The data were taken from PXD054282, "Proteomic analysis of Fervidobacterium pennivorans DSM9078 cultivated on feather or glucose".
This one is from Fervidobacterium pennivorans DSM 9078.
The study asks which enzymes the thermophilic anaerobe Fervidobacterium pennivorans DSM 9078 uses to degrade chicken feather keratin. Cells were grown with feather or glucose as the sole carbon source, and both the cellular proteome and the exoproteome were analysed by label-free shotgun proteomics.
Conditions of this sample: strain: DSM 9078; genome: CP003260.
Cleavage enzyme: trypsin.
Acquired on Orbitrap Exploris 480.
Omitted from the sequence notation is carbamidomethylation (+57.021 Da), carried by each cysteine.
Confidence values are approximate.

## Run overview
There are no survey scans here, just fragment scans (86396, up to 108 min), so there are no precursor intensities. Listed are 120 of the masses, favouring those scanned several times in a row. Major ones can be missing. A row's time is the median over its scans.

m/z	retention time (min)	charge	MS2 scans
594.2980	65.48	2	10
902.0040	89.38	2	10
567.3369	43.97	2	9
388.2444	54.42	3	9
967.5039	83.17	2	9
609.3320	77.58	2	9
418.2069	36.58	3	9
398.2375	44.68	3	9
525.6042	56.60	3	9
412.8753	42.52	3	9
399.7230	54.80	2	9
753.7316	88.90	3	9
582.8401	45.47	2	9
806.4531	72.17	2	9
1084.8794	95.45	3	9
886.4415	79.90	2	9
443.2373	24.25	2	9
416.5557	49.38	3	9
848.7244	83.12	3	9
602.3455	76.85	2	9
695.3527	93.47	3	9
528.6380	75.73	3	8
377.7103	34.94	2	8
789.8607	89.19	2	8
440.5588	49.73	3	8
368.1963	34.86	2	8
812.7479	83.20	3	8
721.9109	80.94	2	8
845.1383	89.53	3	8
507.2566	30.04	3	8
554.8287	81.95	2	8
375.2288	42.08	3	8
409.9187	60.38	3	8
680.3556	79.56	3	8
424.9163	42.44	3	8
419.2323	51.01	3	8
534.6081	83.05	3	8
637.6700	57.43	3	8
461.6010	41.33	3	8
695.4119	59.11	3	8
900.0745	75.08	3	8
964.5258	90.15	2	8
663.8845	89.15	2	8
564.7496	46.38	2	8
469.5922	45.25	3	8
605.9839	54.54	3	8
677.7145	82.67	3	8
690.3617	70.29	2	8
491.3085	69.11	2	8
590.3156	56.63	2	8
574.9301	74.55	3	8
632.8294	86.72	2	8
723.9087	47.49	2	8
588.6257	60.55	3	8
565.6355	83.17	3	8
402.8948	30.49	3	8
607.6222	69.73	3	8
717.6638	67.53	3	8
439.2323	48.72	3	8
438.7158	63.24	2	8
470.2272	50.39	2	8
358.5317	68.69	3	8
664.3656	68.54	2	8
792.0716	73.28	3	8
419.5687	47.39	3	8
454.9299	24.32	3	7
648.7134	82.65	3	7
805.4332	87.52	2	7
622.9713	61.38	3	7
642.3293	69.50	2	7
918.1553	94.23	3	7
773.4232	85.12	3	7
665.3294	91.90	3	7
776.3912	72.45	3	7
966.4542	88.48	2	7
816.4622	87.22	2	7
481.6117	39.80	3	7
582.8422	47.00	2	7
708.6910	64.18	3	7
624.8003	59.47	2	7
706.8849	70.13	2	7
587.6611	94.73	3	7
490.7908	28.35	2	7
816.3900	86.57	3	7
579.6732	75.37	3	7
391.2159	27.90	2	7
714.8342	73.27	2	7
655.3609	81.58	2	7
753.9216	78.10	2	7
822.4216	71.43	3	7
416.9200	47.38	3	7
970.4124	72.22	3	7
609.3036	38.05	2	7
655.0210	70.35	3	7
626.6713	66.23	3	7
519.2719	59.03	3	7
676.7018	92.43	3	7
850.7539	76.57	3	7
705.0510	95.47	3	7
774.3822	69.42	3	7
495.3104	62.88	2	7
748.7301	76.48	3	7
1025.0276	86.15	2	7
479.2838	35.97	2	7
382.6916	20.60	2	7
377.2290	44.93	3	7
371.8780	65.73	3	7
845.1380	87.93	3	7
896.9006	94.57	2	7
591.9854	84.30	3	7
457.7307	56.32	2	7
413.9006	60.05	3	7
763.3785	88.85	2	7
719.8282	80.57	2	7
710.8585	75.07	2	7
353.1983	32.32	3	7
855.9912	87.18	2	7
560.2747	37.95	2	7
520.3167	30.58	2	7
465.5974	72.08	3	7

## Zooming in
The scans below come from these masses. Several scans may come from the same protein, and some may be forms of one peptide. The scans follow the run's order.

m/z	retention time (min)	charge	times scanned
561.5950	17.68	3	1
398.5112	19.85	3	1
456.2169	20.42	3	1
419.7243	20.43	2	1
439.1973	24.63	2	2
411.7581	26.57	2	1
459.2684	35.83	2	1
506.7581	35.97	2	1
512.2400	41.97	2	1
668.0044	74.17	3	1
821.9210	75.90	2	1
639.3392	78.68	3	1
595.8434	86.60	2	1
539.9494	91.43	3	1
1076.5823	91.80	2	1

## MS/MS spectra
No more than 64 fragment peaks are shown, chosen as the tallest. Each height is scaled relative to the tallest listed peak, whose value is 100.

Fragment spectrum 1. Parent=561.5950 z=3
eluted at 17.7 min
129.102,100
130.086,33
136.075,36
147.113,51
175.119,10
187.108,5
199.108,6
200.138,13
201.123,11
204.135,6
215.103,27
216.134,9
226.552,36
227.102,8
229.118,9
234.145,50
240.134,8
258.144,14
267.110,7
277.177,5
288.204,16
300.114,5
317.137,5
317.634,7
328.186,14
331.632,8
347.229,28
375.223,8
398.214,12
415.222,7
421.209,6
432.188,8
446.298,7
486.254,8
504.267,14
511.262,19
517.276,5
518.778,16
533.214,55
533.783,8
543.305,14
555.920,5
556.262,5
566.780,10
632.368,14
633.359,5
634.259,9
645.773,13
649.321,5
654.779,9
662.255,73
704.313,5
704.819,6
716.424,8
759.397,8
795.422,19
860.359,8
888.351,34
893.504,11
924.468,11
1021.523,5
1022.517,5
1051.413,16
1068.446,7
Explained peaks: 147.113 (y1) | 375.223 (y3) | 504.267 (y4) | 632.368 (y5) | 795.422 (y6) | 398.214 (y6 2+) | 924.468 (y7) | 1021.523 (y8) | 511.262 (y8 2+) | 317.137 (b2) | 533.214 (b4) | 267.110 (b4 2+) | 662.255 (b5) | 331.632 (b5 2+) | 888.351 (b7) | 1051.413 (b8) | 654.779 (b10 2+) | 704.313 (b11 2+) | 129.102 (y1-H2O) | 130.086 (y1-NH3) | 258.144 (y2-H2O) | 486.254 (y4-H2O) | 566.780 (y9-H2O 2+) | 300.114 (b2-NH3) | 645.773 (b10-H2O 2+) | 634.259 (a5) | 860.359 (a7) | 555.920 (p-NH3 3+) | 199.108 (EP-CO internal) | 201.123 (EV-CO internal) | 227.102 (EP internal) | 229.118 (EV internal) | 421.209 (EYK internal) | 136.075 (immonium Y) | 704.819 (b11 2+ 13C) | 1022.517 (y8 13C)
Proposed peptide: CRTDEPEYKEVEK
Chance of being right: 99%

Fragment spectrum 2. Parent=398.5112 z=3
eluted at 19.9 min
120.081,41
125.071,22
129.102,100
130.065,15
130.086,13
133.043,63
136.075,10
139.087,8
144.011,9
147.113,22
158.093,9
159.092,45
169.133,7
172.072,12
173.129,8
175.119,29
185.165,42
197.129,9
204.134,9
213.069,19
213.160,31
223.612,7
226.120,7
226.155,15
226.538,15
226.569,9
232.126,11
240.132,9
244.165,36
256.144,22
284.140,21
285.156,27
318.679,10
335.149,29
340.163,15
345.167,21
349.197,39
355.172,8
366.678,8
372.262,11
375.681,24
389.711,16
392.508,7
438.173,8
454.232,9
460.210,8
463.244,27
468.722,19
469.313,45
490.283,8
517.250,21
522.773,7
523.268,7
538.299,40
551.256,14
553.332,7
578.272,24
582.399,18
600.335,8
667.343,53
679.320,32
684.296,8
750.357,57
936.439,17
Explained peaks: 175.119 (y1) | 335.149 (y2) | 463.244 (y3) | 232.126 (y3 2+) | 578.272 (y4) | 679.320 (y5) | 340.163 (y5 2+) | 750.357 (y6) | 375.681 (y6 2+) | 936.439 (y7) | 468.722 (y7 2+) | 517.250 (y8 2+) | 345.167 (y8 3+) | 158.093 (y1-NH3) | 223.612 (y3-NH3 2+) | 366.678 (y6-H2O 2+) | 460.210 (y7-NH3 2+) | 133.043 (a1) | 392.508 (p-H2O 3+) | 159.092 (immonium W)
Proposed peptide: CPWATDKCR
Chance of being right: 99%

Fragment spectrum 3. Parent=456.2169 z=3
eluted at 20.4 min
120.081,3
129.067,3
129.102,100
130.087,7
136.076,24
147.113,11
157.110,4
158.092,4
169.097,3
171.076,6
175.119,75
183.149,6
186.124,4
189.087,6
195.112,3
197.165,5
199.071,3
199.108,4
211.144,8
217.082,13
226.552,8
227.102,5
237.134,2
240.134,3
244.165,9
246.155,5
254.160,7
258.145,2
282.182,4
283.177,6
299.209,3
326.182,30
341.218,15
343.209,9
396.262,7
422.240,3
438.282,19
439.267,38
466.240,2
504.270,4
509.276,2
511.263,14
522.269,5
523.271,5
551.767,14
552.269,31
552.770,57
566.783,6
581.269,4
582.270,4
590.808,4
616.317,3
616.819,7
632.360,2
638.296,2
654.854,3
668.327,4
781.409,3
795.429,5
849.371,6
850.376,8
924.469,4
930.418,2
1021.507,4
Against scan 1, the neutral mass is about 316.13 Da lighter. Recurring here: scan 1's y1, y4, y5, y6, y7 and y8 2+. Moved by the same mass: that scan's b4 to 217.082 (b2 here).
Explained peaks: 147.113 (y1) | 504.270 (y4) | 632.360 (y5) | 795.429 (y6) | 924.469 (y7) | 511.263 (y8 2+) | 217.082 (b2) | 129.102 (y1-H2O) | 130.087 (y1-NH3) | 258.145 (y2-H2O) | 566.783 (y9-H2O 2+) | 199.071 (b2-H2O) | 189.087 (a2) | 136.076 (immonium Y)
Proposed peptide: TDEPEYKEVEK
Chance of being right: 99%

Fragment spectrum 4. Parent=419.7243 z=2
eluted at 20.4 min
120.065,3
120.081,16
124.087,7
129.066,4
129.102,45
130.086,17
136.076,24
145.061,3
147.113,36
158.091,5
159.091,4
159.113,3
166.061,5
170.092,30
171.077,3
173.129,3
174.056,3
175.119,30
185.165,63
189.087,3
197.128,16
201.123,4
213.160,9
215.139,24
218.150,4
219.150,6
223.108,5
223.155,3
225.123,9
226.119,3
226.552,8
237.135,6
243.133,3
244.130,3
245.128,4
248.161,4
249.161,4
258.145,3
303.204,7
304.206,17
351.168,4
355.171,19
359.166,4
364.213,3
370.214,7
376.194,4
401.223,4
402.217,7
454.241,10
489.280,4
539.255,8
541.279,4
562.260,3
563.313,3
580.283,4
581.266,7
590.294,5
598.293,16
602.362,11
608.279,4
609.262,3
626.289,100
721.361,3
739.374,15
Explained peaks: 175.119 (y1) | 376.194 (y3) | 539.255 (y4) | 626.289 (y5) | 739.374 (y6) | 213.160 (b2) | 158.091 (y1-NH3) | 359.166 (y3-NH3) | 608.279 (y5-H2O) | 609.262 (y5-NH3) | 721.361 (y6-H2O) | 185.165 (a2) | 136.076 (immonium Y)
Proposed peptide: VISYNSR
Chance of being right: 99%

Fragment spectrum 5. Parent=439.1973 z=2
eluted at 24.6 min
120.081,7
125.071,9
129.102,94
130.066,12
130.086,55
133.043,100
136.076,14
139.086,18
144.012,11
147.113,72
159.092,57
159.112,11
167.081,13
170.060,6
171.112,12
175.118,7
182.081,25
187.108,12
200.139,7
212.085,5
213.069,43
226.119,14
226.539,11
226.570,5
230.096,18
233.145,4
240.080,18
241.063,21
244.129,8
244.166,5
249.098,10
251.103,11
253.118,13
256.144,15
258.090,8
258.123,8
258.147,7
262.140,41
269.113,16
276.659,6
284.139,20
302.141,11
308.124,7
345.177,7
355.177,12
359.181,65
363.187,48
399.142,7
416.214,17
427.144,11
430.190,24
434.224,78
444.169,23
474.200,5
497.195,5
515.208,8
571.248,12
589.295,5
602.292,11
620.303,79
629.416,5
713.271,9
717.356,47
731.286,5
Compared with scan 2, the neutral mass is about 316.13 Da lighter. Shifted by that mass: that scan's y3 to 147.113 (y1 here), y4 to 262.140 (y2 here), y5 to 363.187 (y3 here), y6 to 434.224 (y4 here), y7 to 620.303 (y5 here).
Explained peaks: 147.113 (y1) | 262.140 (y2) | 363.187 (y3) | 434.224 (y4) | 620.303 (y5) | 717.356 (y6) | 359.181 (y6 2+) | 258.090 (b2) | 444.169 (b3) | 515.208 (b4) | 731.286 (b6) | 129.102 (y1-H2O) | 130.086 (y1-NH3) | 244.129 (y2-H2O) | 345.177 (y3-H2O) | 416.214 (y4-H2O) | 602.292 (y5-H2O) | 302.141 (y5-NH3 2+) | 240.080 (b2-H2O) | 497.195 (b4-H2O) | 713.271 (b6-H2O) | 133.043 (a1) | 230.096 (a2) | 430.190 (p-H2O 2+) | 256.144 (PW-CO internal) | 258.123 (WA internal) | 284.139 (PW internal) | 355.177 (PWA internal) | 474.200 (WATD internal) | 571.248 (PWATD internal) | 159.092 (immonium W)
Proposed peptide: CPWATDK
Chance of being right: 99%

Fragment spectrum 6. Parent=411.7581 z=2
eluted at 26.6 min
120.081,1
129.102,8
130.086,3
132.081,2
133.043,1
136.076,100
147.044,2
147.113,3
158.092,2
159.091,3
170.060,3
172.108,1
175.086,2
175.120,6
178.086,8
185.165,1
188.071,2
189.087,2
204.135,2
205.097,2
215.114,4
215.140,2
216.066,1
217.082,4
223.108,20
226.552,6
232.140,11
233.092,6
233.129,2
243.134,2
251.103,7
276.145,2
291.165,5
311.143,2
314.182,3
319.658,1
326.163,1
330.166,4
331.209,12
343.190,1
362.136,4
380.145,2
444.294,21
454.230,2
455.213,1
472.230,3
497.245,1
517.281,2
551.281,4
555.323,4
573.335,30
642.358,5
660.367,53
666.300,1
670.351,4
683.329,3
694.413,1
Explained peaks: 147.113 (y1) | 694.413 (y6) | 129.102 (y1-H2O) | 130.086 (y1-NH3) | 120.081 (immonium F)
Proposed peptide: KFLLSSK
Chance of being right: 90%
Apparently also in the isolation window: YSELVGR (2+), giving 175.120 (y1) | 232.140 (y2) | 251.103 (b2) | 331.209 (y3) | 380.145 (b3) | 444.294 (y4) | 573.335 (y5) | 660.367 (y6)

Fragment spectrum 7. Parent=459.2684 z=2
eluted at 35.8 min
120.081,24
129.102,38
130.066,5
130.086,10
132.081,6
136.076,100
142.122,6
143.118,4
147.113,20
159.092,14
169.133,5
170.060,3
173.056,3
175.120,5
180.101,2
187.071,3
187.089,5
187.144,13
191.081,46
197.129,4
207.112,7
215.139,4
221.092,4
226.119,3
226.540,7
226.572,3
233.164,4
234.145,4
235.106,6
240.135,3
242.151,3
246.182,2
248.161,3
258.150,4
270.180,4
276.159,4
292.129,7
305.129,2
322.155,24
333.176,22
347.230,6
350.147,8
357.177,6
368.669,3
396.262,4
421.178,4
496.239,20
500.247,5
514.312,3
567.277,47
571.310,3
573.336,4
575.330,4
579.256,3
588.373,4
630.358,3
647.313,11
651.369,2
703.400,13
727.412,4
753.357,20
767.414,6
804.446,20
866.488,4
Explained peaks: 147.113 (y1) | 234.145 (y2) | 347.230 (y3) | 588.373 (y5) | 703.400 (y6) | 804.446 (y7) | 215.139 (b2) | 571.310 (b5) | 129.102 (y1-H2O) | 130.086 (y1-NH3) | 197.129 (b2-H2O) | 187.144 (a2)
Proposed peptide: ITDLQLSK
Chance of being right: 99%
Apparently also in the isolation window: RPIFHPENVLR (3+), giving 175.120 (y1) | 514.312 (b4) | 630.358 (y5) | 651.369 (b5) | 727.412 (y6)

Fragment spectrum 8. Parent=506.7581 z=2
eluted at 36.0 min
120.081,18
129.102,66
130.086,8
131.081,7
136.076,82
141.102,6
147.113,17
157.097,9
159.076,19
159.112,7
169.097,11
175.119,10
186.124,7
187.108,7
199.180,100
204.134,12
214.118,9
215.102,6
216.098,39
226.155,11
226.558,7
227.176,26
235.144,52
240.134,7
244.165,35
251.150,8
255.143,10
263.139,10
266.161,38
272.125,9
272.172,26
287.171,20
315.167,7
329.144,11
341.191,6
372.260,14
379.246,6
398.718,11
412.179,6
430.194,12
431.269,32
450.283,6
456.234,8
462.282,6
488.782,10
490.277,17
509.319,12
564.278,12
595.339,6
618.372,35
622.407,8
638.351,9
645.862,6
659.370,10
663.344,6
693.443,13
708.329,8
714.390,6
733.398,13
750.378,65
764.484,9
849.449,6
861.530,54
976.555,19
Explained peaks: 175.119 (y1) | 272.172 (y2) | 564.278 (y4) | 663.344 (y5) | 750.378 (y6) | 849.449 (y7) | 263.139 (b2) | 255.143 (y2-NH3) | 235.144 (a2) | 136.076 (immonium Y)
Proposed peptide: YVSVYEPR
Chance of being right: 99%

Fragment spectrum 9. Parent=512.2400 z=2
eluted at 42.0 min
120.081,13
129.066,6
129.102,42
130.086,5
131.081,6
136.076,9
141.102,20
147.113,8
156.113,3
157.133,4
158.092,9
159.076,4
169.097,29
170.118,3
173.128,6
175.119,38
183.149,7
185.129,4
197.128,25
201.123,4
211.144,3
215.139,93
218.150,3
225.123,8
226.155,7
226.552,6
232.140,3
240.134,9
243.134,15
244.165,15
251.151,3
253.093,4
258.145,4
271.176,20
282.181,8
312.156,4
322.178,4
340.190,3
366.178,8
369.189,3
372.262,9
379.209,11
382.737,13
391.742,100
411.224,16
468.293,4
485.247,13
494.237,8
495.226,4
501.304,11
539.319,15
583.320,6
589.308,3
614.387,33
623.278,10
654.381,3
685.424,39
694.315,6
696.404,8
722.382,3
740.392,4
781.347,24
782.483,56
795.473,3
Explained peaks: 175.119 (y1) | 232.140 (y2) | 379.209 (y3) | 494.237 (y4) | 623.278 (y5) | 694.315 (y6) | 781.347 (y7) | 243.134 (b2) | 158.092 (y1-NH3) | 225.123 (b2-H2O) | 312.156 (b3-H2O) | 215.139 (a2) | 120.081 (immonium F)
Proposed peptide: EISAEDFGR
Chance of being right: 99%

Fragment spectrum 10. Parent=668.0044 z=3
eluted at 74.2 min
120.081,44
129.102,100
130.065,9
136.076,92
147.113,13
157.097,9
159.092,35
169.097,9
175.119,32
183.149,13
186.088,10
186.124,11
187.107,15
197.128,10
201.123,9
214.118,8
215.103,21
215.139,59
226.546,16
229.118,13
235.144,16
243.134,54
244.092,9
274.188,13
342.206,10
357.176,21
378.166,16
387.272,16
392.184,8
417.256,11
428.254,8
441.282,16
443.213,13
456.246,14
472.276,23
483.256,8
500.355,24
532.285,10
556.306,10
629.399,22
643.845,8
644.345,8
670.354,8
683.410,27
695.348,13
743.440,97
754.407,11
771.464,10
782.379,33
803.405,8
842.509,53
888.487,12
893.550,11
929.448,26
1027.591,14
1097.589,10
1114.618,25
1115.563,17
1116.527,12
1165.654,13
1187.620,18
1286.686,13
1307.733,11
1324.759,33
Explained peaks: none made
Proposed peptide: unassigned

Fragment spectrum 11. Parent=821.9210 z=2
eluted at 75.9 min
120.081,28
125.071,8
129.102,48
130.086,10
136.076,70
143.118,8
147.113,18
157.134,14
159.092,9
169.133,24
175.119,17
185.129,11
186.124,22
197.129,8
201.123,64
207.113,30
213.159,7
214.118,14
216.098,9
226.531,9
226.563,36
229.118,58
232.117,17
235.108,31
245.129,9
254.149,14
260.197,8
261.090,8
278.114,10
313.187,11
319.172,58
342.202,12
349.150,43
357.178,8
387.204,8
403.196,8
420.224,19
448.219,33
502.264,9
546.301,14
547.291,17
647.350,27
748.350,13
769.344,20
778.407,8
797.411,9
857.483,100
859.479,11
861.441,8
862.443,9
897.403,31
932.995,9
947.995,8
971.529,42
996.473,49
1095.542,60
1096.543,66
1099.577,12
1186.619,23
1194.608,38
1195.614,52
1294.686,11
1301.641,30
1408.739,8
Explained peaks: 175.119 (y1) | 319.172 (y3) | 546.301 (y5) | 647.350 (y6) | 857.483 (y8) | 971.529 (y9) | 1099.577 (y10) | 1186.619 (y11) | 1301.641 (y12) | 229.118 (b2) | 342.202 (b3) | 769.344 (b7-NH3) | 201.123 (a2)
Proposed peptide: DILDSQNPITNISGR
Chance of being right: 99%

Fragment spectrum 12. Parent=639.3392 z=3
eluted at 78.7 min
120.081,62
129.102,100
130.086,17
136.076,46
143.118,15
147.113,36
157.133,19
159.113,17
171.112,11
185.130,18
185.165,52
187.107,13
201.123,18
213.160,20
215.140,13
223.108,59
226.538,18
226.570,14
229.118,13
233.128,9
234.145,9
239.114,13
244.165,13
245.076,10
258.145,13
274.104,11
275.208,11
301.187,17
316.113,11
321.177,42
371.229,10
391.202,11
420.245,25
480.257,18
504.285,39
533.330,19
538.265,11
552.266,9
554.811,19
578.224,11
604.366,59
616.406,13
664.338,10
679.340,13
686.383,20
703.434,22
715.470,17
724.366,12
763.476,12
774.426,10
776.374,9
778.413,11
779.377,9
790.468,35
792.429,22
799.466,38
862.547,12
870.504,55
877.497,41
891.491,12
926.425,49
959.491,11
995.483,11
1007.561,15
Explained peaks: 147.113 (y1) | 234.145 (y2) | 321.177 (y3) | 420.245 (y4) | 533.330 (y5) | 604.366 (y6) | 703.434 (y7) | 790.468 (y8) | 877.497 (y9) | 391.202 (b3) | 538.265 (b4) | 724.366 (b6) | 926.425 (b8) | 129.102 (y1-H2O) | 130.086 (y1-NH3) | 258.145 (SVA internal) | 371.229 (SVAL internal) | 120.081 (immonium F)
Proposed peptide: FDKFSVSDLSSVALVSSK
Chance of being right: 99%

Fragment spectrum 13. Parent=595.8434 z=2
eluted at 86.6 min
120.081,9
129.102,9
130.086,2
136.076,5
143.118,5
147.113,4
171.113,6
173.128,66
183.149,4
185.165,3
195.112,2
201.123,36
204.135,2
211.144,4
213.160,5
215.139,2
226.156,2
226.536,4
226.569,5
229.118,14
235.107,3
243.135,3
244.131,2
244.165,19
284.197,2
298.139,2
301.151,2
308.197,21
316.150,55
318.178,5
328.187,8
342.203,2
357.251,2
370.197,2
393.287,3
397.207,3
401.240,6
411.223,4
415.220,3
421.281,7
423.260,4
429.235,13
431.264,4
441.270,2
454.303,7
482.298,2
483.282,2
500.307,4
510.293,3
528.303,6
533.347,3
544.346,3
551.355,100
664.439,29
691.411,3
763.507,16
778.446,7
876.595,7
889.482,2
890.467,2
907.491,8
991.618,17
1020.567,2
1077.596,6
Explained peaks: 147.113 (y1) | 204.135 (y2) | 318.178 (y3) | 431.264 (y4) | 544.346 (y5) | 691.411 (y6) | 778.446 (y7) | 907.491 (y8) | 1020.567 (y9) | 1077.596 (y10) | 171.113 (b2) | 284.197 (b3) | 129.102 (y1-H2O) | 130.086 (y1-NH3) | 301.151 (y3-NH3) | 889.482 (y8-H2O) | 890.467 (y8-NH3) | 143.118 (a2) | 120.081 (immonium F)
Proposed peptide: IGIESFLLNGK
Chance of being right: 90%

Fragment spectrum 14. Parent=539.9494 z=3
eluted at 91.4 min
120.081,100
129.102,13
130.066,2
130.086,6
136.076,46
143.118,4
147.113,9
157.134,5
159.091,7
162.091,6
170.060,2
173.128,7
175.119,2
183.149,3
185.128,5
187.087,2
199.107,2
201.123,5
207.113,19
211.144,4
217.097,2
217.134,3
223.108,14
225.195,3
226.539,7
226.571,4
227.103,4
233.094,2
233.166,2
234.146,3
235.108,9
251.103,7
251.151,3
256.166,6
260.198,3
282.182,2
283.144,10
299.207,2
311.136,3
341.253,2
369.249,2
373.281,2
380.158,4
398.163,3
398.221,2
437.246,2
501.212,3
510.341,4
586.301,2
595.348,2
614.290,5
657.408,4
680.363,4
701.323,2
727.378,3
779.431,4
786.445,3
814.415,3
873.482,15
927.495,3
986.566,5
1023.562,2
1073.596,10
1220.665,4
Explained peaks: 147.113 (y1) | 260.198 (y2) | 373.281 (y3) | 510.341 (y4) | 657.408 (y5) | 786.445 (y6) | 873.482 (y7) | 437.246 (y7 2+) | 986.566 (y8) | 1073.596 (y9) | 1220.665 (y10) | 235.108 (b2) | 129.102 (y1-H2O) | 130.086 (y1-NH3) | 727.378 (y12-NH3 2+) | 217.097 (b2-H2O) | 380.158 (b3-H2O) | 207.113 (a2) | 173.128 (SL-CO internal) | 201.123 (SL internal) | 223.108 (SY-CO internal) | 233.094 (SY-H2O internal) | 251.103 (SY internal) | 251.151 (HL internal) | 283.144 (YF-CO internal) | 311.136 (YF internal) | 398.221 (FHL internal) | 501.212 (SEFH internal) | 120.081 (immonium F) | 136.076 (immonium Y)
Proposed peptide: FSYFSLSEFHLLK
Chance of being right: 99%

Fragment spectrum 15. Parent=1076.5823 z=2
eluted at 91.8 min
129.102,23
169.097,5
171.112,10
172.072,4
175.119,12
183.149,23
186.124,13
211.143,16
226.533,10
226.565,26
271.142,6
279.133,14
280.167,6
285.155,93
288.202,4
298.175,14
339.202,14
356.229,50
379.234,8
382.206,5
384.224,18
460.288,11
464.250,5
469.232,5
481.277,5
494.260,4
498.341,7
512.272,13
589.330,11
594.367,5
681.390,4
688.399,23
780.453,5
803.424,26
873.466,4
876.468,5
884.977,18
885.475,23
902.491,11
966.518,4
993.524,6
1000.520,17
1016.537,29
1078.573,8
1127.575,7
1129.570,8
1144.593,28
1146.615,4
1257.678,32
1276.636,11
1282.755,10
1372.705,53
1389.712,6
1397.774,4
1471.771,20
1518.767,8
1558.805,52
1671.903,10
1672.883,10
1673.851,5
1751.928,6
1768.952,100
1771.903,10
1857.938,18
Explained peaks: 175.119 (y1) | 288.202 (y2) | 460.288 (y4) | 589.330 (y5) | 688.399 (y6) | 803.424 (y7) | 902.491 (y8) | 1016.537 (y9) | 1144.593 (y10) | 1257.678 (y11) | 1372.705 (y12) | 1471.771 (y13) | 1558.805 (y14) | 1671.903 (y15) | 1768.952 (y16) | 884.977 (y16 2+) | 171.112 (b2) | 285.155 (b3) | 384.224 (b4) | 481.277 (b5) | 594.367 (b6) | 681.390 (b7) | 780.453 (b8) | 885.475 (y8-NH3) | 1127.575 (y10-NH3) | 1751.928 (y16-NH3) | 876.468 (y16-NH3 2+) | 464.250 (b5-NH3) | 356.229 (a4) | 172.072 (GN internal) | 183.149 (PI-CO internal) | 211.143 (PI internal) | 271.142 (GNV internal) | 280.167 (PIS-H2O internal) | 298.175 (PIS internal) | 512.272 (PISVD internal)
Proposed peptide: LGNVPISVDLQNVDVETALR
Chance of being right: 99%

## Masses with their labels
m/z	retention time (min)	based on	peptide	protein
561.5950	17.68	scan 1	CRTDEPEYKEVEK	Oligopeptide/dipeptide ABC transporter, ATP-binding protein (H9UDD5)
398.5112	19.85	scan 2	CPWATDKCR	Oligopeptide/dipeptide ABC transporter, ATP-binding protein (H9UDD5)
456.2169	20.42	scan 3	TDEPEYKEVEK	Oligopeptide/dipeptide ABC transporter, ATP-binding protein (H9UDD5)
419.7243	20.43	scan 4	VISYNSR	Uncharacterized protein (H9UEA0)
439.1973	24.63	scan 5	CPWATDK	Oligopeptide/dipeptide ABC transporter, ATP-binding protein (H9UDD5)
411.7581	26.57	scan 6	KFLLSSK	Uncharacterized protein (H9UEA0)
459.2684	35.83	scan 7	ITDLQLSK	Uncharacterized protein (H9UEA0)
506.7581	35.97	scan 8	YVSVYEPR	Secretin/TonB domain-containing protein (H9UDT6)
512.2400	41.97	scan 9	EISAEDFGR	Secretin/TonB domain-containing protein (H9UDT6)
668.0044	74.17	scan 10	unknown	-
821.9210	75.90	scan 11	DILDSQNPITNISGR	Uncharacterized protein (H9UEA0)
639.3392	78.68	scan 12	FDKFSVSDLSSVALVSSK	Uncharacterized protein (H9UEA0)
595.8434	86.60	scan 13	IGIESFLLNGK	Secretin/TonB domain-containing protein (H9UDT6)
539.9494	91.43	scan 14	FSYFSLSEFHLLK	Secretin/TonB domain-containing protein (H9UDT6)
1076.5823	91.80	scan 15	LGNVPISVDLQNVDVETALR	Secretin/TonB domain-containing protein (H9UDT6)

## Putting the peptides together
- Scans 1, 2, 3 and 5: 4 peptides of Oligopeptide/dipeptide ABC transporter, ATP-binding protein (Ferpe_1459, H9UDD5). These scans cover residues 293-312 of its 333 residues.
- Scans 4, 6, 7, 11 and 12: 5 peptides of Uncharacterized protein (Ferpe_1790, H9UEA0). These scans cover residues 163-184 and 336-368 of its 423 residues.
- Scans 8, 9, 13, 14 and 15: 5 peptides of Secretin/TonB domain-containing protein (Ferpe_1620, H9UDT6). These scans cover residues 55-74, 106-113, 127-137 and 173-194 of its 505 residues.